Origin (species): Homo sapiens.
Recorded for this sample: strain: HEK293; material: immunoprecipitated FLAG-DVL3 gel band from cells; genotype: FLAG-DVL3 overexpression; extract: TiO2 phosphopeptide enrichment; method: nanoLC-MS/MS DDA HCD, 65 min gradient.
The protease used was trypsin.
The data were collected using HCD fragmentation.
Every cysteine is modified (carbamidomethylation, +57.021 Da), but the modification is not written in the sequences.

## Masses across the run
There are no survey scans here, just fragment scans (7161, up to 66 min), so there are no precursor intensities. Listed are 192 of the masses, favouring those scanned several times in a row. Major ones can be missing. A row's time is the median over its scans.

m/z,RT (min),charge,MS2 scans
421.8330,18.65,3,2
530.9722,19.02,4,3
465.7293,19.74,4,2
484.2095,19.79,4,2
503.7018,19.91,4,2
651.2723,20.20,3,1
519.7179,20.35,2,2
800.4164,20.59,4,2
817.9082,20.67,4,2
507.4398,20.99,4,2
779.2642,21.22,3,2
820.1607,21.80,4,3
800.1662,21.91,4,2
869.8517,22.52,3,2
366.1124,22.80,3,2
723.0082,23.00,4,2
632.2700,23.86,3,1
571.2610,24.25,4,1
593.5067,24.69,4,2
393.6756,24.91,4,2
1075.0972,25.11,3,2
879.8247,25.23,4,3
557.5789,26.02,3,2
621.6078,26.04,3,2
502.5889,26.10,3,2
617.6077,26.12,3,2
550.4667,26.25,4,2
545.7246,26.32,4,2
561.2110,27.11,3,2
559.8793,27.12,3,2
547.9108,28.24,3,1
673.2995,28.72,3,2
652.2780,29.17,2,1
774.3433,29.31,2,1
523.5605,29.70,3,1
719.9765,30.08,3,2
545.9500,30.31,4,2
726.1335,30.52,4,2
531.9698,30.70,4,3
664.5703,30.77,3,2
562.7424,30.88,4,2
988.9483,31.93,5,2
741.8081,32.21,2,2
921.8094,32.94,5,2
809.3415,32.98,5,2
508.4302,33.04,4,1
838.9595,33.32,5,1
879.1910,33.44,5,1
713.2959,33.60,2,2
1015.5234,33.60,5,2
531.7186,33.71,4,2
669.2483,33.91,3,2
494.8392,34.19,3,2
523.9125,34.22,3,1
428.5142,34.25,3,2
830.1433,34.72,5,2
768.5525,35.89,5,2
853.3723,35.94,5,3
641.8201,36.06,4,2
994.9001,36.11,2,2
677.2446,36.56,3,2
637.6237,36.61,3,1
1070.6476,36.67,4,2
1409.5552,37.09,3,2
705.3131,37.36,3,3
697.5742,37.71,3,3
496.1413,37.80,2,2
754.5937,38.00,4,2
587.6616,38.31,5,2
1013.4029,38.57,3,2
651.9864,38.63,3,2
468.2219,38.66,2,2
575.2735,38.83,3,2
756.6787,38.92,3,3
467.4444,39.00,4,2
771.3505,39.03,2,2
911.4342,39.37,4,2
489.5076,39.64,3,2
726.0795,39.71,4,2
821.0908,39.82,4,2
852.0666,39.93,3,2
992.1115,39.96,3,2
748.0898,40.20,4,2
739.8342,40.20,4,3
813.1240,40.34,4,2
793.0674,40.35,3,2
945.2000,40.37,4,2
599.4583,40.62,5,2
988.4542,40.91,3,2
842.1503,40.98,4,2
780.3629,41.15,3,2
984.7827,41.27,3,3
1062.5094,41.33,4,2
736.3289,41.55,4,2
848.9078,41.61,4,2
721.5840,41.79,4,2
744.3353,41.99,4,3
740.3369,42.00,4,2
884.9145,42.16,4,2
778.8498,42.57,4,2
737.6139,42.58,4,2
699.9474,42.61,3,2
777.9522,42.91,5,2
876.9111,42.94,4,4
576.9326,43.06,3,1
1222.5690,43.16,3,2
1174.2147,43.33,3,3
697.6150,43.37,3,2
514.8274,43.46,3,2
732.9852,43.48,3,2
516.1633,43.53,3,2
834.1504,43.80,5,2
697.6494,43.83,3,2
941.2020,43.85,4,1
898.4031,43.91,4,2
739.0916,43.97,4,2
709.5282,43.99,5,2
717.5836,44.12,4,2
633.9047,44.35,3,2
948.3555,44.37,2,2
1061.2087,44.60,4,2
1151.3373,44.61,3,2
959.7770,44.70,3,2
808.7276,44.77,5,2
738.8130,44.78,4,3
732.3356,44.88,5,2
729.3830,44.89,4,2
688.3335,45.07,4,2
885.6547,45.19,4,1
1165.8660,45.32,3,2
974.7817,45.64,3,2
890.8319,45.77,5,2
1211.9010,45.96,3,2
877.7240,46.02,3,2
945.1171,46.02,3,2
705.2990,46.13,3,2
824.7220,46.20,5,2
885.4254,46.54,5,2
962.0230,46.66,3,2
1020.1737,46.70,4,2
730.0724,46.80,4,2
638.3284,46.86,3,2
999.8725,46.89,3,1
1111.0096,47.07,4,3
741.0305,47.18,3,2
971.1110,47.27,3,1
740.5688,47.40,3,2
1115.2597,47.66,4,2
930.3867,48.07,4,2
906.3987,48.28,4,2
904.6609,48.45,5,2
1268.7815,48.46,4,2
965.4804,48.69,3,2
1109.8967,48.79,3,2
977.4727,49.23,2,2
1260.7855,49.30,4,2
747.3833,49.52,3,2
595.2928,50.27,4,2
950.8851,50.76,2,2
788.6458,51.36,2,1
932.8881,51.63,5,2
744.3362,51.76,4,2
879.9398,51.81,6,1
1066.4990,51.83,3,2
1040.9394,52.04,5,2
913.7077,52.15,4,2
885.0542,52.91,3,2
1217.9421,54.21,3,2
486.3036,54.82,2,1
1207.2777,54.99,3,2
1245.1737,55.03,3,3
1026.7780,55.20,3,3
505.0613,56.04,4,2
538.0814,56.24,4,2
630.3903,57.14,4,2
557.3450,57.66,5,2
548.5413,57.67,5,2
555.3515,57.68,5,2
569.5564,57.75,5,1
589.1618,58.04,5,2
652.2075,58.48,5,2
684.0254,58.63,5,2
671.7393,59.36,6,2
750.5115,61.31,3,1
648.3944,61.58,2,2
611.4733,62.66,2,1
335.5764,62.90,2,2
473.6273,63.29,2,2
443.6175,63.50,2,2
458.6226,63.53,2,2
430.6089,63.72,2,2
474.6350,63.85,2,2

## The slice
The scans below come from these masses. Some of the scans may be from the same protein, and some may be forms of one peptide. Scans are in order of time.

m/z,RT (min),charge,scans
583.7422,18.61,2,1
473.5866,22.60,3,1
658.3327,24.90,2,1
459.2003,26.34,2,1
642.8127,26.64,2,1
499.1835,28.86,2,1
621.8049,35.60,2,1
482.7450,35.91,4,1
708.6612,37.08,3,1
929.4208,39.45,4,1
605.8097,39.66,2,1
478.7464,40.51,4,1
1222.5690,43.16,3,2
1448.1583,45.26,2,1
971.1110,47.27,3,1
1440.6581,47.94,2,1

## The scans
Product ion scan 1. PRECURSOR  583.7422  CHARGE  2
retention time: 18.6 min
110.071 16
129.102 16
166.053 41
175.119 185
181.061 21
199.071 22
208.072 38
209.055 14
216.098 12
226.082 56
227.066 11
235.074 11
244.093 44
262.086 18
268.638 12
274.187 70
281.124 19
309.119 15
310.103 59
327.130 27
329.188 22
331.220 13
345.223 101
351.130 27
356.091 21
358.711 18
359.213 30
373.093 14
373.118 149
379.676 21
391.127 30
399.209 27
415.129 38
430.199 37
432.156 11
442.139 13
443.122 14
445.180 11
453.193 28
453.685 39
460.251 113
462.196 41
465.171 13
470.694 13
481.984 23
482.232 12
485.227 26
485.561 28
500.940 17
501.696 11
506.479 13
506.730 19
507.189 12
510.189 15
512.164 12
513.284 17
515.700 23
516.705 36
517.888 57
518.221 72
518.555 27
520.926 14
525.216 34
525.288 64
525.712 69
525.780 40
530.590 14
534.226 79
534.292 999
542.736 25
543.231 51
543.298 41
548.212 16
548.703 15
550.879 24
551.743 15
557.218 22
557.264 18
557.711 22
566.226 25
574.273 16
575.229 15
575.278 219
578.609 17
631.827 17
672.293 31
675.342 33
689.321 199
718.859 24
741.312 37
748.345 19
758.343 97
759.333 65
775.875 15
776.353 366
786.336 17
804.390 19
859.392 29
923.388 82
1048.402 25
Proposed sequence: ENM(ox)SNDDAVR, probability 0.99
Peak labels:
| m/z | ion |
|---|---|
| 175.12 | y_1 |
| 216.10 | a_2 |
| 226.08 | b_2-H2O |
| 227.07 | b_2-NH3 |
| 235.07 | int M(ox)S |
| 244.09 | b_2 |
| 262.09 | int NM(ox) |
| 274.19 | y_2 |
| 327.13 | b_3-CH4SO |
| 345.22 | y_3 |
| 373.12 | b_3-H2O |
| 379.68 | y_7-H2O++ |
| 391.13 | b_3 |
| 430.20 | y_8-CH4SO++ |
| 453.19 | y_8-H2O++ |
| 453.69 | y_8-NH3++ |
| 460.25 | y_4 |
| 462.20 | y_8++ |
| 551.74 | precursor-CH4SO++ |
| 557.26 | y_5-H2O |
| 575.23 | precursor-NH3++ |
| 575.28 | y_5 |
| 672.29 | y_6-NH3 |
| 689.32 | y_6 |
| 758.34 | y_7-H2O |
| 759.33 | y_7-NH3 |
| 776.35 | y_7 |
| 859.39 | y_8-CH4SO |
| 923.39 | y_8 |

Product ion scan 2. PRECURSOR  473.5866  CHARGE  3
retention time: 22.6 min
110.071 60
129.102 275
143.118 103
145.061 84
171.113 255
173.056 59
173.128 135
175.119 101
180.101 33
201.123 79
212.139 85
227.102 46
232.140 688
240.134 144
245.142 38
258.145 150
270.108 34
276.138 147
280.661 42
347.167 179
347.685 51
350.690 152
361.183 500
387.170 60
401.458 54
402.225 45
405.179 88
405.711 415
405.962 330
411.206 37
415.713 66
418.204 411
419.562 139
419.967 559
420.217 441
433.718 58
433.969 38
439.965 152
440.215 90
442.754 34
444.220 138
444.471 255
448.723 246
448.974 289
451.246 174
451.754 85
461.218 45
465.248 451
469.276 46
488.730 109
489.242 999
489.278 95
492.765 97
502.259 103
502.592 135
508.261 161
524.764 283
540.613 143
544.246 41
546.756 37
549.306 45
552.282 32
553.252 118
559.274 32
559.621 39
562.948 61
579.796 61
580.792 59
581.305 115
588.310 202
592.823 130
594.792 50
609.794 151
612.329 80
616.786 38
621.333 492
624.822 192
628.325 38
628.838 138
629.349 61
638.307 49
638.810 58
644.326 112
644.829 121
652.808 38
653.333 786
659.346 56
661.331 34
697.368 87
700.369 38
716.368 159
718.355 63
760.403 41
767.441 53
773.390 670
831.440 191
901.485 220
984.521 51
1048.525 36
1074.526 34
Proposed sequence: IGSIM(ox)KGGAVAADGR, probability 0.99
Peak labels:
| m/z | ion |
|---|---|
| 143.12 | a_2 |
| 145.06 | int GS |
| 171.11 | b_2 |
| 173.06 | int DG |
| 173.13 | int SI-CO |
| 175.12 | y_1 |
| 201.12 | int SI |
| 232.14 | y_2 |
| 240.13 | b_3-H2O |
| 258.15 | b_3 |
| 276.14 | int M(ox)K |
| 347.17 | y_3 |
| 405.18 | int GSIM(ox) |
| 418.20 | y_4 |
| 451.25 | y_10++ |
| 489.24 | y_5 |
| 492.77 | b_11-NH3++ |
| 524.76 | y_11++ |
| 549.31 | y_12-CH4SO++ |
| 581.31 | y_12++ |
| 588.31 | y_6 |
| 592.82 | y_13-CH4SO++ |
| 621.33 | y_14-CH4SO++ |
| 624.82 | y_13++ |
| 644.33 | y_14-H2O++ |
| 644.83 | y_14-H2O++ M+1 |
| 653.33 | y_14++ |
| 659.35 | y_7 |
| 716.37 | y_8 |
| 760.40 | b_8 |
| 767.44 | b_9-CH4SO |
| 773.39 | y_9 |
| 831.44 | b_9 |
| 901.49 | y_10 |
| 984.52 | b_11-NH3 |
| 1048.53 | y_11 |

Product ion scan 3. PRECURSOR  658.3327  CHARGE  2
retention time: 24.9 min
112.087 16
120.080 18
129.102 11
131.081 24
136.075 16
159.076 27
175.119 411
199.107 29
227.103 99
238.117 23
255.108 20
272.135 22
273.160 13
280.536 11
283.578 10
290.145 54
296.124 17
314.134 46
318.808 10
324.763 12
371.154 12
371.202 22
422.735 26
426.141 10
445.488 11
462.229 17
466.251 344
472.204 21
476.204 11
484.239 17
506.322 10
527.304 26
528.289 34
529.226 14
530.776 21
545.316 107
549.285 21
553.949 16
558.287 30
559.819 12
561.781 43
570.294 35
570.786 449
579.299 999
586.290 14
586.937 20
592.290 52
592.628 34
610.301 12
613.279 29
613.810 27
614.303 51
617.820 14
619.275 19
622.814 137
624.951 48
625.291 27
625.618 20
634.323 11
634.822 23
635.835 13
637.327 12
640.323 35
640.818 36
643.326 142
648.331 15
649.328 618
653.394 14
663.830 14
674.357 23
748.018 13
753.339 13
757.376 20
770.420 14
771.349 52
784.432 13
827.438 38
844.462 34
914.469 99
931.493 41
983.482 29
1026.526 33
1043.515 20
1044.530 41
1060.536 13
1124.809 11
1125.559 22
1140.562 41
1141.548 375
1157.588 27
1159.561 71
Proposed sequence: ASPESGLEVRDR, probability 0.99
Peak labels:
| m/z | ion |
|---|---|
| 112.09 | imm(R-NH3) |
| 131.08 | a_2 |
| 159.08 | b_2 |
| 175.12 | y_1 |
| 199.11 | int PE-CO |
| 227.10 | int PE |
| 238.12 | b_3-H2O |
| 272.14 | y_2-H2O |
| 290.15 | y_2 |
| 296.12 | int SPE-H2O |
| 314.13 | int SPE |
| 371.15 | int PESG |
| 371.20 | int VRD |
| 422.74 | y_7++ |
| 466.25 | y_8++ |
| 472.20 | b_5 |
| 484.24 | int PESGL |
| 527.30 | y_4-H2O |
| 528.29 | y_4-NH3 |
| 529.23 | b_6 |
| 530.78 | y_9++ |
| 545.32 | y_4 |
| 570.29 | y_10-H2O++ |
| 570.79 | y_10-NH3++ |
| 579.30 | y_10++ |
| 613.28 | int PESGLE |
| 613.81 | y_11-H2O++ |
| 614.30 | y_11-NH3++ |
| 622.81 | y_11++ |
| 649.33 | precursor-H2O++ |
| 674.36 | y_5 |
| 753.34 | b_8-H2O |
| 770.42 | y_6-NH3 |
| 771.35 | b_8 |
| 827.44 | y_7-NH3 |
| 844.46 | y_7 |
| 914.47 | y_8-NH3 |
| 931.49 | y_8 |
| 1026.53 | b_10 |
| 1043.52 | y_9-NH3 |
| 1060.54 | y_9 |
| 1140.56 | y_10-NH3 |
| 1141.55 | b_11 |
| 1157.59 | y_10 |

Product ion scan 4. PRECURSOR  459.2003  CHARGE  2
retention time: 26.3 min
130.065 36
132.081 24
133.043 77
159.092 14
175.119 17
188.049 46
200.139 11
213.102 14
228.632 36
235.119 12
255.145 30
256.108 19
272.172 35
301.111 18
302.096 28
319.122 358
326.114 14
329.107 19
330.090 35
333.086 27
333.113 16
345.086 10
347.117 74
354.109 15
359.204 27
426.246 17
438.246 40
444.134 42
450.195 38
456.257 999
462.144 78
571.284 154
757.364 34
Proposed sequence: CWDPSPR, probability 0.99
Peak labels:
| m/z | ion |
|---|---|
| 133.04 | a_1 |
| 159.09 | imm(W) |
| 175.12 | y_1 |
| 228.63 | y_4++ |
| 255.15 | y_2-NH3 |
| 272.17 | y_2 |
| 319.12 | a_2 |
| 329.11 | b_2-H2O |
| 347.12 | b_2 |
| 359.20 | y_3 |
| 438.25 | y_4-H2O |
| 444.13 | b_3-H2O |
| 450.20 | precursor-H2O++ |
| 456.26 | y_4 |
| 462.14 | b_3 |
| 571.28 | y_5 |
| 757.36 | y_6 |

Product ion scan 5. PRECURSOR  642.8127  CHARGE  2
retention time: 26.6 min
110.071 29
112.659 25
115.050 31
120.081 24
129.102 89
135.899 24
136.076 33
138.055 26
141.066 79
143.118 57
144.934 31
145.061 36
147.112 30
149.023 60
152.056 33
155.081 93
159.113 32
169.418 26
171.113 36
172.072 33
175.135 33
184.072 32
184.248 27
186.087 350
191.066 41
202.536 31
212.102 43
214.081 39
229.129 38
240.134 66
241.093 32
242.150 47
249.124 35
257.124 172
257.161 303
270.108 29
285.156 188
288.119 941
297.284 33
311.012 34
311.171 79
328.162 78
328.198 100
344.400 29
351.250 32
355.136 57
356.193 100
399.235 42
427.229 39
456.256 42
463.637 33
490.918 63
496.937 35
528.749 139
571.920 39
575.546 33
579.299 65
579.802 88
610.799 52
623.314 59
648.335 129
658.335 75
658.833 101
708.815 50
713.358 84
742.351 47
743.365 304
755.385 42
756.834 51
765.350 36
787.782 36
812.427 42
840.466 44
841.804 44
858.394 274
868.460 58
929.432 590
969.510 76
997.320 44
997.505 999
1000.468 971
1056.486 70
Proposed sequence: GGAVAADGRIEPGD, probability 0.99
Peak labels:
| m/z | ion |
|---|---|
| 115.05 | b_2 |
| 143.12 | int AV-CO |
| 155.08 | int PG |
| 171.11 | int AV |
| 186.09 | b_3 |
| 191.07 | y_2 |
| 242.15 | int AVA |
| 257.16 | a_4 |
| 270.11 | y_3-H2O |
| 285.16 | b_4 |
| 288.12 | y_3 |
| 328.20 | a_5 |
| 356.19 | b_5 |
| 399.24 | a_6 |
| 427.23 | b_6 |
| 456.26 | int GRIE |
| 743.37 | y_7 |
| 755.39 | b_9 |
| 840.47 | a_10 |
| 858.39 | y_8 |
| 868.46 | b_10 |
| 929.43 | y_9 |
| 969.51 | a_11 |
| 997.51 | b_11 |
| 1000.47 | y_10 |

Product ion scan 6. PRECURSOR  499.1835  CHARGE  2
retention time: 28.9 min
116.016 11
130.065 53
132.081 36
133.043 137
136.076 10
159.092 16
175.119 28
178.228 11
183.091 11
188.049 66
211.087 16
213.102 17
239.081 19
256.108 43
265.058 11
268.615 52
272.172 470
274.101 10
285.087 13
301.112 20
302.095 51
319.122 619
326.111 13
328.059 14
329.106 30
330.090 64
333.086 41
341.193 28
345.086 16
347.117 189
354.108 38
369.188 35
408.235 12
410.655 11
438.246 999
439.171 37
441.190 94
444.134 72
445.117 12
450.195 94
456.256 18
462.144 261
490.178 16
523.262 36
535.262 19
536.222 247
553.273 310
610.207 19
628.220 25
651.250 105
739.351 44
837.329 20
Relative to scan 4, the neutral mass is about 79.97 Da heavier. Shared peaks include scan 4's b_2, b_3, y_1 and y_2. Shifted by that mass, divided by the ion's charge: scan 4's y_3 to 439.17, y_4 to 536.22, y_4++ to 268.62, y_5 to 651.25, y_6 to 837.33.
Proposed sequence: CWDPS(ph)PR, probability 0.99
Peak labels:
| m/z | ion |
|---|---|
| 133.04 | a_1 |
| 159.09 | imm(W) |
| 175.12 | y_1 |
| 265.06 | int PS(ph) |
| 268.62 | y_4++ |
| 272.17 | y_2 |
| 319.12 | a_2 |
| 329.11 | b_2-H2O |
| 341.19 | y_3-H3PO4 |
| 347.12 | b_2 |
| 410.66 | y_6-NH3++ |
| 438.25 | y_4-H3PO4 |
| 439.17 | y_3 |
| 444.13 | b_3-H2O |
| 450.20 | precursor-H3PO4++ |
| 462.14 | b_3 |
| 490.18 | precursor-H2O++ |
| 536.22 | y_4 |
| 553.27 | y_5-H3PO4 |
| 628.22 | b_5-H3PO4 |
| 651.25 | y_5 |
| 739.35 | y_6-H3PO4 |
| 837.33 | y_6 |

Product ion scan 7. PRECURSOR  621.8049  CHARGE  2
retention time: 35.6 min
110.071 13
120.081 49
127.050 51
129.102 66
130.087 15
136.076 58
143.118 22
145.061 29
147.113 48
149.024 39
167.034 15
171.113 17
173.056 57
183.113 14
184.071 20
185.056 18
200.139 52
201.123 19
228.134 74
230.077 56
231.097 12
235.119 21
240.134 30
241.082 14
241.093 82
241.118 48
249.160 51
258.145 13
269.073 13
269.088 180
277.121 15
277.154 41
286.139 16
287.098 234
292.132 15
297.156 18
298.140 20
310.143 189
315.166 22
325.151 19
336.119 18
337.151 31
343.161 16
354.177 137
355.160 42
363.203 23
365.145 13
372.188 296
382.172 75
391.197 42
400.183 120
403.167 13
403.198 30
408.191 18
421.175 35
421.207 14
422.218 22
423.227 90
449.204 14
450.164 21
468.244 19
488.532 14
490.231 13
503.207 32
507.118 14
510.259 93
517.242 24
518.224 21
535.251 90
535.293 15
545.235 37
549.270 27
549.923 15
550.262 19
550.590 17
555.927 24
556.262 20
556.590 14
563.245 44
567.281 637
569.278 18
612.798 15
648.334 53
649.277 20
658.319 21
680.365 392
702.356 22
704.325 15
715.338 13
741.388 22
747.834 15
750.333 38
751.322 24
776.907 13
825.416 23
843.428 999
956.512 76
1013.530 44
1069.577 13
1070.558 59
Proposed sequence: GDGGIYIGSIM(diox)K, probability 0.90
Peak labels:
| m/z | ion |
|---|---|
| 129.10 | y_1-H2O |
| 130.09 | y_1-NH3 |
| 136.08 | imm(Y) |
| 143.12 | int GI-CO |
| 145.06 | a_2 |
| 147.11 | y_1 |
| 171.11 | int GI |
| 173.06 | b_2 |
| 183.11 | int SI-H2O |
| 201.12 | int SI |
| 228.13 | int GGI |
| 230.08 | b_3 |
| 240.13 | int IGS-H2O |
| 249.16 | int IY-CO |
| 258.15 | int IGS |
| 269.09 | b_4-H2O |
| 277.12 | int IM(diox) |
| 277.15 | int IY |
| 287.10 | b_4 |
| 292.13 | y_2-H2O |
| 310.14 | y_2 |
| 343.16 | int DGGI |
| 372.19 | a_5 |
| 382.17 | b_5-H2O |
| 391.20 | int GGIY |
| 400.18 | b_5 |
| 421.18 | int GSIM(diox) |
| 421.21 | int YIGS |
| 422.22 | y_7++ |
| 423.23 | y_3 |
| 510.26 | y_4 |
| 535.25 | a_6 |
| 545.24 | b_6-H2O |
| 549.27 | y_5-H2O |
| 563.25 | b_6 |
| 567.28 | y_5 |
| 612.80 | precursor-H2O++ |
| 658.32 | b_7-H2O |
| 680.37 | y_6 |
| 715.34 | b_8-H2O |
| 825.42 | y_7-H2O |
| 843.43 | y_7 |
| 956.51 | y_8 |
| 1013.53 | y_9 |
| 1070.56 | y_10 |

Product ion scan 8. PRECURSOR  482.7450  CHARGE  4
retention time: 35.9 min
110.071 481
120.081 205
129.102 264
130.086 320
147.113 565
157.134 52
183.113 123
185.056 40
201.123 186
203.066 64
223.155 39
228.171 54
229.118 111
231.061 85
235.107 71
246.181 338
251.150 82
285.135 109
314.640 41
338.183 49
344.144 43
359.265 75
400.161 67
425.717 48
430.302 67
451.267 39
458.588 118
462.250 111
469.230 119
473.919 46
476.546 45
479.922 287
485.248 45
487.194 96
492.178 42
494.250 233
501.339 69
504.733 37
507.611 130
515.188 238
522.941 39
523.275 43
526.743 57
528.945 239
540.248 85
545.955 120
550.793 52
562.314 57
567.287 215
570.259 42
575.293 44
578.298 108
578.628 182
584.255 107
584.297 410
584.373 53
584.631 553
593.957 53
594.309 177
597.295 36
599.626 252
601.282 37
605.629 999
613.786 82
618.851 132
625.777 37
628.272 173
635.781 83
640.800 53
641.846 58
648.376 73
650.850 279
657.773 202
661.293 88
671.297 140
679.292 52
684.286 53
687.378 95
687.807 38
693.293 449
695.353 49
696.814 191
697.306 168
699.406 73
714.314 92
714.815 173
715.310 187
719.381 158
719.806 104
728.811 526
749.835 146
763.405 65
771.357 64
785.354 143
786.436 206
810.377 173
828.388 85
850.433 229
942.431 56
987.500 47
Proposed sequence: LDDFHLSIHSDM(ox)AAIVK, probability 0.99
Peak labels:
| m/z | ion |
|---|---|
| 110.07 | imm(H) |
| 120.08 | imm(F) |
| 129.10 | y_1-H2O |
| 130.09 | y_1-NH3 |
| 147.11 | y_1 |
| 185.06 | int SD-H2O |
| 201.12 | a_2 |
| 203.07 | int SD |
| 223.16 | int HL-CO |
| 228.17 | y_2-H2O |
| 229.12 | b_2 |
| 231.06 | int DD |
| 246.18 | y_2 |
| 251.15 | int HL |
| 285.14 | int FH |
| 314.64 | b_5++ |
| 338.18 | int HLS |
| 344.14 | b_3 |
| 359.27 | y_3 |
| 400.16 | int DFH |
| 425.72 | y_8++ |
| 430.30 | y_4 |
| 451.27 | int HLSI |
| 462.25 | y_9-CH4SO++ |
| 476.55 | b_12+++ |
| 479.92 | y_13+++ |
| 485.25 | y_9-H2O++ |
| 494.25 | y_9++ |
| 501.34 | y_5 |
| 515.19 | int DDFH |
| 528.95 | y_14+++ |
| 550.79 | y_10++ |
| 567.29 | y_15+++ |
| 584.37 | y_6-CH4SO |
| 594.31 | y_11++ |
| 605.63 | y_16+++ |
| 618.85 | y_12-CH4SO++ |
| 628.27 | b_5 |
| 640.80 | b_11++ |
| 641.85 | y_12-H2O++ |
| 648.38 | y_6 |
| 650.85 | y_12++ |
| 687.38 | y_13-CH4SO++ |
| 699.41 | y_7-CH4SO |
| 714.31 | b_12++ |
| 719.38 | y_13++ |
| 749.84 | b_13++ |
| 763.41 | y_7 |
| 785.35 | b_14++ |
| 786.44 | y_8-CH4SO |
| 810.38 | b_7-H2O |
| 828.39 | b_7 |
| 850.43 | y_8 |
| 987.50 | y_9 |

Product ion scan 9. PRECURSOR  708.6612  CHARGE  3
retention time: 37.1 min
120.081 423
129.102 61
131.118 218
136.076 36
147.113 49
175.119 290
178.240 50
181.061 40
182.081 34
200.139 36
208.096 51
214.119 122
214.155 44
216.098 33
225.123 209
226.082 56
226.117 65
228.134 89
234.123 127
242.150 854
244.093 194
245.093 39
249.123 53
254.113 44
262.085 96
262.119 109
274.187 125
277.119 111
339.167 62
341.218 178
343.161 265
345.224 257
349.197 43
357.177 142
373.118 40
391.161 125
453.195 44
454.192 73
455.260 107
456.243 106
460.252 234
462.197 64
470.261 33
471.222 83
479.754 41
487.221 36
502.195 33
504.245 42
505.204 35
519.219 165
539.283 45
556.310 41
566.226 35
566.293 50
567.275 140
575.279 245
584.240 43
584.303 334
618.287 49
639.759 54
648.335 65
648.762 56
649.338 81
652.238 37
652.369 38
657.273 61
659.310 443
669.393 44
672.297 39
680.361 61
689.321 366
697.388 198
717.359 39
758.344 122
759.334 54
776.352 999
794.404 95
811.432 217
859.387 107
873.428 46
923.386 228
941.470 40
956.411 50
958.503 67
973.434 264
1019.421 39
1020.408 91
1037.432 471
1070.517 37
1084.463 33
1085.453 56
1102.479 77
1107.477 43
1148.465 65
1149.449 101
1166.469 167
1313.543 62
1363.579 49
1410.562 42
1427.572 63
Compared with scan 1, this peptide measures about 957.49 Da heavier. The peaks in common include that scan's y_2, y_3, y_4, y_5, y_6, y_7, y_8 and y_8++.
Proposed sequence: LQVNEINFENM(ox)SNDDAVR, probability 0.99
Peak labels:
| m/z | ion |
|---|---|
| 120.08 | imm(F) |
| 175.12 | y_1 |
| 200.14 | int QV-CO |
| 214.12 | int VN |
| 214.16 | a_2 |
| 216.10 | int NE-CO |
| 225.12 | b_2-NH3 |
| 226.08 | int NE-H2O |
| 228.13 | int QV |
| 234.12 | int NF-CO |
| 242.15 | b_2 |
| 244.09 | int NE |
| 249.12 | int FE-CO |
| 262.09 | int NM(ox) |
| 262.12 | int NF |
| 274.19 | y_2 |
| 277.12 | int FE |
| 339.17 | int NEI-H2O |
| 341.22 | b_3 |
| 343.16 | int VNE |
| 345.22 | y_3 |
| 357.18 | int NEI |
| 391.16 | int NFE |
| 453.20 | y_8-H2O++ |
| 455.26 | b_4 |
| 456.24 | int VNEI |
| 460.25 | y_4 |
| 462.20 | y_8++ |
| 471.22 | int QVNE |
| 487.22 | y_9-CH4SO++ |
| 504.25 | int EINF |
| 505.20 | int NFEN |
| 519.22 | y_9++ |
| 556.31 | a_5 |
| 566.29 | b_5-H2O |
| 567.28 | b_5-NH3 |
| 575.28 | y_5 |
| 584.30 | b_5 |
| 648.76 | y_11-NH3++ |
| 657.27 | y_11++ |
| 669.39 | a_6 |
| 672.30 | y_6-NH3 |
| 680.36 | b_6-NH3 |
| 689.32 | y_6 |
| 697.39 | b_6 |
| 758.34 | y_7-H2O |
| 776.35 | y_7 |
| 794.40 | b_7-NH3 |
| 811.43 | b_7 |
| 859.39 | y_8-CH4SO |
| 923.39 | y_8 |
| 941.47 | b_8-NH3 |
| 958.50 | b_8 |
| 973.43 | y_9-CH4SO |
| 1019.42 | y_9-H2O |
| 1020.41 | y_9-NH3 |
| 1037.43 | y_9 |
| 1070.52 | b_9-NH3 |
| 1102.48 | y_10-CH4SO |
| 1148.47 | y_10-H2O |
| 1149.45 | y_10-NH3 |
| 1166.47 | y_10 |
| 1313.54 | y_11 |
| 1363.58 | y_12-CH4SO |
| 1410.56 | y_12-NH3 |
| 1427.57 | y_12 |

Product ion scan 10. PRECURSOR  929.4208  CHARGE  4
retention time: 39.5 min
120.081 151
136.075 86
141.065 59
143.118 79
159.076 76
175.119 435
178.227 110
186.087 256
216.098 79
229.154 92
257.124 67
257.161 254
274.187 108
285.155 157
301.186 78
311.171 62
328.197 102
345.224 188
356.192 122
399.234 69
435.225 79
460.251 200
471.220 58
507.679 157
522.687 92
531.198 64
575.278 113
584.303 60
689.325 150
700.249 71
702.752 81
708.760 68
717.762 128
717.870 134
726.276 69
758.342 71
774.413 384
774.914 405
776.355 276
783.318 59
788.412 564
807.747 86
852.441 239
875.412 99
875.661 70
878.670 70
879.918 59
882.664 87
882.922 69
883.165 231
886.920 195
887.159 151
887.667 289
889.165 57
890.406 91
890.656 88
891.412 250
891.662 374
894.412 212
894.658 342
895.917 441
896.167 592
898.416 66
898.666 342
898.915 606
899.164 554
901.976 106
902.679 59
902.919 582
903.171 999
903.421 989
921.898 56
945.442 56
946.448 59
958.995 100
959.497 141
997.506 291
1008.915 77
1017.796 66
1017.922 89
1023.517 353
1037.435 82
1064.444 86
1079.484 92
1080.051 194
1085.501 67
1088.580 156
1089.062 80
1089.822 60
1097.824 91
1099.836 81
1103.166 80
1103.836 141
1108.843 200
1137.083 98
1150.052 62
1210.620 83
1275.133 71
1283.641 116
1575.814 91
Proposed sequence: GGAVAADGRIEPGDMLLQVNEINFENM(ox)S(ph)NDDAVR isolated at M+1, probability 0.45; or GGAVAADGRIEPGDM(ox)LLQVNEINFENMS(ph)NDDAVR isolated at M+1, probability 0.35; or GGAVAADGRIEP(ox)GDMLLQVNEINFENMS(ph)NDDAVR isolated at M+1, probability 0.05
The peaks do not settle the modification site.
Peak labels (first sequence):
| m/z | ion |
|---|---|
| 120.08 | imm(F) |
| 175.12 | y_1 |
| 186.09 | b_3 |
| 257.16 | y_2-NH3 |
| 274.19 | y_2 |
| 285.16 | b_4 |
| 328.20 | y_3-NH3 |
| 345.22 | y_3 |
| 356.19 | b_5 |
| 460.25 | y_4 |
| 575.28 | y_5 |
| 689.33 | y_6 |
| 758.34 | y_7-H3PO4 |
| 997.51 | b_11 |

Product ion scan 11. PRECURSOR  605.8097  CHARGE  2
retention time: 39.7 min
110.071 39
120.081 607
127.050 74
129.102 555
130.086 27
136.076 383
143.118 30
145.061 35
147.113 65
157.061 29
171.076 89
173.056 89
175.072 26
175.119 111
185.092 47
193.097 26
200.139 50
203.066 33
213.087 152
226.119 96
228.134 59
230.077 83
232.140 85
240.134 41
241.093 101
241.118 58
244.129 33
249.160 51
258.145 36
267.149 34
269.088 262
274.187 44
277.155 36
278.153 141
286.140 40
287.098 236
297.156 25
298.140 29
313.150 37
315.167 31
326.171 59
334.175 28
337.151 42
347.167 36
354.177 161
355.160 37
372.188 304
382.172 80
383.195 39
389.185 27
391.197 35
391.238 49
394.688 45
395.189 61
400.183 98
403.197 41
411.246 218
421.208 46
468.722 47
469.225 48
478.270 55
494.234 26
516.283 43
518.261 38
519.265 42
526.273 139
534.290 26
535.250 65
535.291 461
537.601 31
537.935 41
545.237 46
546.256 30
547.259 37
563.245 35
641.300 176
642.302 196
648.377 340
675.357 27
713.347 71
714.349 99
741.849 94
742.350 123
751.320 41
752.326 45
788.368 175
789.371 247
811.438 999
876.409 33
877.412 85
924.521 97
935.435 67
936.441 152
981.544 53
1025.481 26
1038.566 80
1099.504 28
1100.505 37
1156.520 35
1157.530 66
Compared with scan 7, this peptide measures about 31.99 Da lighter. Shared peaks include scan 7's b_2, b_3, b_4, b_5, b_6 and y_1. Moved by the same mass: that scan's y_2 to 278.15, y_3 to 391.24, y_4 to 478.27, y_5 to 535.29, y_6 to 648.38.
Proposed sequence: GDGGIYIGSIMK, probability 0.99
Peak labels:
| m/z | ion |
|---|---|
| 129.10 | y_1-H2O |
| 130.09 | y_1-NH3 |
| 136.08 | imm(Y) |
| 145.06 | a_2 |
| 147.11 | y_1 |
| 173.06 | b_2 |
| 228.13 | int GGI |
| 230.08 | b_3 |
| 240.13 | int IGS-H2O |
| 258.15 | int IGS |
| 269.09 | b_4-H2O |
| 278.15 | y_2 |
| 287.10 | b_4 |
| 334.18 | int GIY |
| 372.19 | a_5 |
| 382.17 | b_5-H2O |
| 389.19 | int GSIM |
| 391.20 | int GGIY |
| 391.24 | y_3 |
| 400.18 | b_5 |
| 421.21 | int YIGS |
| 478.27 | y_4 |
| 518.26 | y_5-NH3 |
| 535.25 | a_6 |
| 535.29 | y_5 |
| 545.24 | b_6-H2O |
| 563.25 | b_6 |
| 648.38 | y_6 |
| 811.44 | y_7 |
| 924.52 | y_8 |
| 981.54 | y_9 |
| 1038.57 | y_10 |

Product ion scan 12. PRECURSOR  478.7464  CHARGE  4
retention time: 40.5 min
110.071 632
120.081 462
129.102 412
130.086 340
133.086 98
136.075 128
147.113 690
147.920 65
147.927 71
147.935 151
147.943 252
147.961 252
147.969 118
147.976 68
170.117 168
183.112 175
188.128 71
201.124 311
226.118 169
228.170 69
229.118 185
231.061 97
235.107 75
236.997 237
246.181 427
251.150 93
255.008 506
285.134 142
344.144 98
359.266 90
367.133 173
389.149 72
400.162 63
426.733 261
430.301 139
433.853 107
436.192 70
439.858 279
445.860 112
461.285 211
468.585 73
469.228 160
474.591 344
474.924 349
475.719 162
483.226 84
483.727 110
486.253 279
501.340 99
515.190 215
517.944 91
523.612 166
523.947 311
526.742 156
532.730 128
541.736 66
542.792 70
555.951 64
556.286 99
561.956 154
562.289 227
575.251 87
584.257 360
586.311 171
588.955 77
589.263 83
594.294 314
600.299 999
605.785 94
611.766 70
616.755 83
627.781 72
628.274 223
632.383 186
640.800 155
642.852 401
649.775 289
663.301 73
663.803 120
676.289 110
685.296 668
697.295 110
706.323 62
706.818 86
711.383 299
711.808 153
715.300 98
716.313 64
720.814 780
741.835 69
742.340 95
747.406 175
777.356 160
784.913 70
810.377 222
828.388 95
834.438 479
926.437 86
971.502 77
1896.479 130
Compared with scan 8, this peptide measures about 15.99 Da lighter. Recurring here: scan 8's b_5, b_7, b_11++, y_1, y_2, y_3, y_4 and y_5. Shifted by that mass, divided by the ion's charge: scan 8's b_12++ to 706.32, b_13++ to 741.84, b_14++ to 777.36, y_6 to 632.38, y_7 to 747.41.
Proposed sequence: LDDFHLSIHSDMAAIVK, probability 0.99
Peak labels:
| m/z | ion |
|---|---|
| 110.07 | imm(H) |
| 120.08 | imm(F) |
| 129.10 | y_1-H2O |
| 130.09 | y_1-NH3 |
| 147.11 | y_1 |
| 201.12 | a_2 |
| 228.17 | y_2-H2O |
| 229.12 | b_2 |
| 231.06 | int DD |
| 246.18 | y_2 |
| 251.15 | int HL |
| 285.13 | int FH |
| 344.14 | b_3 |
| 359.27 | y_3 |
| 389.15 | int DMAA |
| 400.16 | int DFH |
| 430.30 | y_4 |
| 474.59 | y_13+++ |
| 474.92 | y_13+++ M+1 |
| 486.25 | y_9++ |
| 501.34 | y_5 |
| 515.19 | int DDFH |
| 523.61 | y_14+++ |
| 523.95 | y_14+++ M+1 |
| 542.79 | y_10++ |
| 561.96 | y_15+++ |
| 562.29 | y_15+++ M+1 |
| 586.31 | y_11++ |
| 600.30 | y_16+++ |
| 628.27 | b_5 |
| 632.38 | y_6 |
| 640.80 | b_11++ |
| 642.85 | y_12++ |
| 706.32 | b_12++ |
| 711.38 | y_13++ |
| 741.84 | b_13++ |
| 742.34 | b_13++ M+1 |
| 747.41 | y_7 |
| 777.36 | b_14++ |
| 784.91 | y_14++ |
| 810.38 | b_7-H2O |
| 828.39 | b_7 |
| 834.44 | y_8 |
| 971.50 | y_9 |

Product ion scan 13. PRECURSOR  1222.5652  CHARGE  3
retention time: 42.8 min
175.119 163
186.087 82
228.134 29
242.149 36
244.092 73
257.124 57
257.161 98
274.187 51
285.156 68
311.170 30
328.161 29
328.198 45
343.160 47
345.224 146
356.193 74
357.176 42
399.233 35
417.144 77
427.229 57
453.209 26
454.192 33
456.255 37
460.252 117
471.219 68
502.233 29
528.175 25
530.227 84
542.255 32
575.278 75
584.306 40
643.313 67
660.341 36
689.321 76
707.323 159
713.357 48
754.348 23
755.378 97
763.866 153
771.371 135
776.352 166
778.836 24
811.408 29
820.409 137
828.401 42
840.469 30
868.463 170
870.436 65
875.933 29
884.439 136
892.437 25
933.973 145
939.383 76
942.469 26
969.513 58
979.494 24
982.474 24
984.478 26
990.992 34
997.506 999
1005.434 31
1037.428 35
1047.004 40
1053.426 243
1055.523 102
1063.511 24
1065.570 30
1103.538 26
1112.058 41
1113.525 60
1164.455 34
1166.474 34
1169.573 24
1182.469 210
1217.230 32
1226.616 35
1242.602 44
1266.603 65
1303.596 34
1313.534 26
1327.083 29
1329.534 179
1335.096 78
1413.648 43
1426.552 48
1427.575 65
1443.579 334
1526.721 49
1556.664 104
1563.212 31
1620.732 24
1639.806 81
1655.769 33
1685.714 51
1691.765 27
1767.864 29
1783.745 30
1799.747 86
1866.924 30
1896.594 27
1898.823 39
Against scan 9, the neutral mass is about 1541.71 Da heavier. The peaks in common include that scan's y_1, y_2, y_3, y_4, y_5, y_6 and y_7.
Proposed sequence: GGAVAADGRIEPGDM(ox)LLQVNEINFENM(diox)SNDDAVR, probability 0.85
Peak labels:
| m/z | ion |
|---|---|
| 175.12 | y_1 |
| 186.09 | b_3 |
| 228.13 | int QV |
| 242.15 | int LQ |
| 244.09 | int NE |
| 257.16 | y_2-NH3 |
| 274.19 | y_2 |
| 285.16 | b_4 |
| 328.20 | y_3-NH3 |
| 343.16 | int VNE |
| 345.22 | y_3 |
| 356.19 | b_5 |
| 357.18 | int NEI |
| 399.23 | a_6 |
| 417.14 | int PGDM(ox) |
| 427.23 | b_6 |
| 456.26 | int GRIE |
| 460.25 | y_4 |
| 471.22 | int QVNE |
| 530.23 | int PGDM(ox)L |
| 542.26 | b_7 |
| 575.28 | y_5 |
| 643.31 | int PGDM(ox)LL |
| 689.32 | y_6 |
| 707.32 | b_15++ |
| 755.38 | b_9 |
| 763.87 | b_16++ |
| 776.35 | y_7 |
| 778.84 | y_13++ |
| 811.41 | b_17-H2O++ |
| 820.41 | b_17++ |
| 840.47 | a_10 |
| 868.46 | b_10 |
| 884.44 | b_18++ |
| 933.97 | b_19++ |
| 939.38 | y_8 |
| 969.51 | a_11 |
| 979.49 | b_11-H2O |
| 982.47 | b_20-NH3++ |
| 990.99 | b_20++ |
| 997.51 | b_11 |
| 1005.43 | y_17-NH3++ |
| 1047.00 | b_21-NH3++ |
| 1053.43 | y_9 |
| 1055.52 | b_21++ |
| 1103.54 | b_22-NH3++ |
| 1112.06 | b_22++ |
| 1164.46 | y_10-H2O |
| 1182.47 | y_10 |
| 1242.60 | b_24++ |
| 1266.60 | b_14 |
| 1329.53 | y_11 |
| 1335.10 | y_23++ |
| 1413.65 | b_15 |
| 1426.55 | y_12-NH3 |
| 1443.58 | y_12 |
| 1526.72 | b_16 |
| 1556.66 | y_13 |
| 1639.81 | b_17 |
| 1685.71 | y_14 |
| 1767.86 | b_18 |
| 1799.75 | y_15 |
| 1866.92 | b_19 |
| 1898.82 | y_16 |

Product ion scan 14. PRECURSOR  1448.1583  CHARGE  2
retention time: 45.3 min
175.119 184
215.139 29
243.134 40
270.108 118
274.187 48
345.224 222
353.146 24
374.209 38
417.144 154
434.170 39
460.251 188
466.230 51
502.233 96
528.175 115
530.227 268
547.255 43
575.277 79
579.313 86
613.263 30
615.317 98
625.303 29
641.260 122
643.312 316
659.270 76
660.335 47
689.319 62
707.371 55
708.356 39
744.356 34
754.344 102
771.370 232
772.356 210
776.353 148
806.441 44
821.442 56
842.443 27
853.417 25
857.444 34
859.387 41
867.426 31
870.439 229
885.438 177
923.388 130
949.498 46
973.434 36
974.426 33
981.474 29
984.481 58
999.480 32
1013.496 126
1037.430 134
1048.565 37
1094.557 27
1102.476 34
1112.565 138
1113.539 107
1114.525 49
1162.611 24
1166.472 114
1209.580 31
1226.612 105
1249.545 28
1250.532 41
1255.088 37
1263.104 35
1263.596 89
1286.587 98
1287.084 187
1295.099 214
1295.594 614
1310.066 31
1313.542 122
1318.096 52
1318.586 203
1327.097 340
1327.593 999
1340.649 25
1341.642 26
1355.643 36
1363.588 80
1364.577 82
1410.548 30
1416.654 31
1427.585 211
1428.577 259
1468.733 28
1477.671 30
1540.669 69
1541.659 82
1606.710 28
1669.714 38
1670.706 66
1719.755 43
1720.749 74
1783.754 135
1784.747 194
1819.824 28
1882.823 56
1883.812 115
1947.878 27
Against scan 9, the neutral mass is about 771.34 Da heavier. Shared peaks include that scan's y_5, y_6, y_7, y_8, y_9, y_10, y_11 and y_12. Shifted by that mass: that scan's b_2 to 1013.50 (b_9 here), b_3 to 1112.57 (b_10 here), b_4 to 1226.61 (b_11 here), b_5 to 1355.64 (b_12 here), b_6 to 1468.73 (b_13 here).
Proposed sequence: IEPGDM(ox)LLQVNEINFENM(ox)SNDDAVR, probability 0.98
Peak labels:
| m/z | ion |
|---|---|
| 175.12 | y_1 |
| 215.14 | a_2 |
| 243.13 | b_2 |
| 270.11 | int PGD |
| 274.19 | y_2 |
| 345.22 | y_3 |
| 374.21 | int M(ox)LL |
| 417.14 | int PGDM(ox) |
| 460.25 | y_4 |
| 530.23 | int PGDM(ox)L |
| 575.28 | y_5 |
| 641.26 | b_6-H2O |
| 643.31 | int PGDM(ox)LL |
| 659.27 | b_6 |
| 689.32 | y_6 |
| 708.36 | b_7-CH4SO |
| 744.36 | a_7 |
| 754.34 | b_7-H2O |
| 772.36 | b_7 |
| 776.35 | y_7 |
| 821.44 | b_8-CH4SO |
| 857.44 | a_8 |
| 859.39 | y_8-CH4SO |
| 867.43 | b_8-H2O |
| 885.44 | b_8 |
| 923.39 | y_8 |
| 949.50 | b_9-CH4SO |
| 973.43 | y_9-CH4SO |
| 1013.50 | b_9 |
| 1037.43 | y_9 |
| 1048.57 | b_10-CH4SO |
| 1094.56 | b_10-H2O |
| 1102.48 | y_10-CH4SO |
| 1112.57 | b_10 |
| 1162.61 | b_11-CH4SO |
| 1166.47 | y_10 |
| 1209.58 | b_11-NH3 |
| 1226.61 | b_11 |
| 1249.55 | y_11-CH4SO |
| 1295.10 | y_23-CH4SO++ |
| 1295.59 | y_23-CH4SO++ M+1 |
| 1313.54 | y_11 |
| 1318.10 | y_23-H2O++ |
| 1318.59 | y_23-NH3++ |
| 1327.10 | y_23++ |
| 1327.59 | y_23++ M+1 |
| 1355.64 | b_12 |
| 1363.59 | y_12-CH4SO |
| 1410.55 | y_12-NH3 |
| 1427.59 | y_12 |
| 1428.58 | y_12 M+1 |
| 1468.73 | b_13 |
| 1540.67 | y_13 |
| 1541.66 | y_13 M+1 |
| 1669.71 | y_14 |
| 1670.71 | y_14 M+1 |
| 1719.76 | y_15-CH4SO |
| 1720.75 | y_15-CH4SO M+1 |
| 1783.75 | y_15 |
| 1784.75 | y_15 M+1 |
| 1882.82 | y_16 |
| 1883.81 | y_16 M+1 |

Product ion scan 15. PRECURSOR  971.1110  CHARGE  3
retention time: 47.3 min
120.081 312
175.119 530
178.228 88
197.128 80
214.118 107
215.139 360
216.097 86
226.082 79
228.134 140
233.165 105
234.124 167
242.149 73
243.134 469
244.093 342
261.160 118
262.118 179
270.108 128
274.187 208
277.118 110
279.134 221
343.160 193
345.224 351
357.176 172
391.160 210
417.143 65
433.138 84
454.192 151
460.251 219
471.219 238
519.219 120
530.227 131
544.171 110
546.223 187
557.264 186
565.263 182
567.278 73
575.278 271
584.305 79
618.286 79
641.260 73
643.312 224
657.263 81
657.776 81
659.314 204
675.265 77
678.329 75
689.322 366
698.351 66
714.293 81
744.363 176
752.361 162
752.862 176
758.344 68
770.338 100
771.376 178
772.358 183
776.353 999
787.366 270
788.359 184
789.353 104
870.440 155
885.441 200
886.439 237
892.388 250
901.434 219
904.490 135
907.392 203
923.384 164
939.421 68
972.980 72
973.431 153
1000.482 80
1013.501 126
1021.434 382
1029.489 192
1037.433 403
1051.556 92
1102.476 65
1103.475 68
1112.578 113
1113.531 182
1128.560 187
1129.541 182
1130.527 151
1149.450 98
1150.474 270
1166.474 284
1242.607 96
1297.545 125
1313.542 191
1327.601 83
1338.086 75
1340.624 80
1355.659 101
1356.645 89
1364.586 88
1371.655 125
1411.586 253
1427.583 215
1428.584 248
Relative to scan 14, the neutral mass is about 16.01 Da heavier. Shared peaks include that scan's y_5, y_6, y_7, y_8, y_9, y_10, y_11 and y_12. Moved by the same mass: that scan's b_6 to 675.27, b_8 to 901.43, b_9 to 1029.49, b_10 to 1128.56, b_11 to 1242.61.
Proposed sequence: IEPGDM(diox)LLQVNEINFENM(ox)SNDDAVR, probability 0.85
Peak labels:
| m/z | ion |
|---|---|
| 120.08 | imm(F) |
| 175.12 | y_1 |
| 214.12 | int VN |
| 215.14 | a_2 |
| 216.10 | int NE-CO |
| 226.08 | int NE-H2O |
| 228.13 | int QV |
| 234.12 | int NF-CO |
| 242.15 | int LQ |
| 243.13 | b_2 |
| 244.09 | int NE |
| 262.12 | int NF |
| 270.11 | int PGD |
| 274.19 | y_2 |
| 277.12 | int FE |
| 279.13 | y_5-H2O++ |
| 343.16 | int VNE |
| 345.22 | y_3 |
| 357.18 | int NEI |
| 391.16 | int NFE |
| 433.14 | int PGDM(diox) |
| 460.25 | y_4 |
| 471.22 | int QVNE |
| 519.22 | y_9++ |
| 546.22 | int PGDM(diox)L |
| 557.26 | y_5-H2O |
| 575.28 | y_5 |
| 675.27 | b_6 |
| 689.32 | y_6 |
| 714.29 | y_12++ |
| 758.34 | y_7-H2O |
| 770.34 | b_7-H2O |
| 776.35 | y_7 |
| 892.39 | y_15++ |
| 901.43 | b_8 |
| 923.38 | y_8 |
| 973.43 | y_9-CH4SO |
| 1029.49 | b_9 |
| 1037.43 | y_9 |
| 1102.48 | y_10-CH4SO |
| 1103.48 | y_10-CH4SO M+1 |
| 1128.56 | b_10 |
| 1149.45 | y_10-NH3 |
| 1166.47 | y_10 |
| 1242.61 | b_11 |
| 1313.54 | y_11 |
| 1371.66 | b_12 |
| 1427.58 | y_12 |
| 1428.58 | y_12 M+1 |

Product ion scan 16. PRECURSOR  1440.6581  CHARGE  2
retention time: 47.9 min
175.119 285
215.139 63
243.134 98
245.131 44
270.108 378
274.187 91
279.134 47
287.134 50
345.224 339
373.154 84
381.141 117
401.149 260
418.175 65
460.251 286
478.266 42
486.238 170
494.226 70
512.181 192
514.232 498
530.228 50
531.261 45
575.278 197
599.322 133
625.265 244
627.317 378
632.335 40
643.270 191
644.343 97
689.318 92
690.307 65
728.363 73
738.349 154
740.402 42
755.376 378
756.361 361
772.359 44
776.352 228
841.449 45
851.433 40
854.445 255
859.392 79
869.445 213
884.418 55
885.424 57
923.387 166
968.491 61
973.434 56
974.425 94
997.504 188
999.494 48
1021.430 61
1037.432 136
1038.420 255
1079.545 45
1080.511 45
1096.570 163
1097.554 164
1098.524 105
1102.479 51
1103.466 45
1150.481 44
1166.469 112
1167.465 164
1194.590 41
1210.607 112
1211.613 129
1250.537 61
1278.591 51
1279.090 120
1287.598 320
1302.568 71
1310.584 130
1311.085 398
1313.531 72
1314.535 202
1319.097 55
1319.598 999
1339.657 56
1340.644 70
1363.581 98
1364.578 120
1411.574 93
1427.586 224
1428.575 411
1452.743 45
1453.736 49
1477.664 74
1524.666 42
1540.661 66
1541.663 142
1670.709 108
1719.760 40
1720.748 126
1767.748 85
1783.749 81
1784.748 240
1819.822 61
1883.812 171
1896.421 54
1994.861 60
Compared with scan 14, this peptide measures about 15.00 Da lighter. Shared peaks include scan 14's y_1, y_2, y_3, y_4, y_5, y_6, y_7 and y_8. Shifted by that mass, divided by the ion's charge: that scan's y_23++ to 1319.60.
Proposed sequence: IEPGDMLLQVNEINFEN(deam)M(ox)SNDDAVR, probability 0.95
Peak labels:
| m/z | ion |
|---|---|
| 175.12 | y_1 |
| 215.14 | a_2 |
| 243.13 | b_2 |
| 245.13 | int ML |
| 270.11 | int PGD |
| 274.19 | y_2 |
| 345.22 | y_3 |
| 401.15 | int PGDM |
| 460.25 | y_4 |
| 494.23 | b_5-H2O |
| 514.23 | int PGDML |
| 575.28 | y_5 |
| 625.27 | b_6-H2O |
| 627.32 | int PGDMLL |
| 643.27 | b_6 |
| 689.32 | y_6 |
| 728.36 | a_7 |
| 738.35 | b_7-H2O |
| 756.36 | b_7 |
| 776.35 | y_7 |
| 841.45 | a_8 |
| 851.43 | b_8-H2O |
| 859.39 | y_8-CH4SO |
| 869.45 | b_8 |
| 923.39 | y_8 |
| 997.50 | b_9 |
| 1038.42 | y_9 |
| 1079.55 | b_10-NH3 |
| 1096.57 | b_10 |
| 1103.47 | y_10-CH4SO |
| 1167.47 | y_10 |
| 1210.61 | b_11 |
| 1211.61 | b_11 M+1 |
| 1250.54 | y_11-CH4SO |
| 1287.60 | y_23-CH4SO++ |
| 1310.58 | y_23-H2O++ |
| 1311.09 | y_23-NH3++ |
| 1314.54 | y_11 |
| 1319.60 | y_23++ |
| 1339.66 | b_12 |
| 1364.58 | y_12-CH4SO |
| 1428.58 | y_12 |
| 1452.74 | b_13 |
| 1453.74 | b_13 M+1 |
| 1477.66 | y_13-CH4SO |
| 1541.66 | y_13 |
| 1670.71 | y_14 |
| 1720.75 | y_15-CH4SO |
| 1784.75 | y_15 |
| 1819.82 | y_16-CH4SO |
| 1883.81 | y_16 |
| 1994.86 | y_17-NH3 |

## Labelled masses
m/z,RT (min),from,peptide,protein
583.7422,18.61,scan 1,ENM(ox)SNDDAVR,DVL3 (or a close relative)
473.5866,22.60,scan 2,IGSIM(ox)KGGAVAADGR,DVL3 (or a close relative)
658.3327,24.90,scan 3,ASPESGLEVRDR,DVL3
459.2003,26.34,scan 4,CWDPSPR,DVL3
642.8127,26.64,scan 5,GGAVAADGRIEPGD,DVL3 (or a close relative)
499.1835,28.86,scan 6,CWDPS(ph)PR,DVL3
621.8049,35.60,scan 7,GDGGIYIGSIM(diox)K,DVL3 (or a close relative)
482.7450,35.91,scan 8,LDDFHLSIHSDM(ox)AAIVK,DVL3
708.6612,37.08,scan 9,LQVNEINFENM(ox)SNDDAVR,DVL3
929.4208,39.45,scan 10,GGAVAADGRIEPGDMLLQVNEINFENM(ox)S(ph)NDDAVR isolated at M+1 (site uncertain),DVL3
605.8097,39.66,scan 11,GDGGIYIGSIMK,DVL3 (or a close relative)
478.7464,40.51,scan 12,LDDFHLSIHSDMAAIVK,DVL3
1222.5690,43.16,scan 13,GGAVAADGRIEPGDM(ox)LLQVNEINFENM(diox)SNDDAVR,DVL3
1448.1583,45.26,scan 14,IEPGDM(ox)LLQVNEINFENM(ox)SNDDAVR,DVL3
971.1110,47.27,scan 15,IEPGDM(diox)LLQVNEINFENM(ox)SNDDAVR,DVL3
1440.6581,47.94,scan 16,IEPGDMLLQVNEINFEN(deam)M(ox)SNDDAVR,DVL3

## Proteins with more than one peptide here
- Scans 1, 2, 3, 4, 5, 6, 7, 8, 9, 10, 11, 12, 13, 14, 15 and 16: 10 peptides of Segment polarity protein dishevelled homolog DVL-3 (DVL3, Q92997). These scans cover residues 272-317, 336-342, 401-417 and 420-431 of its 716 residues. 4 of the peptides could also come from a close relative.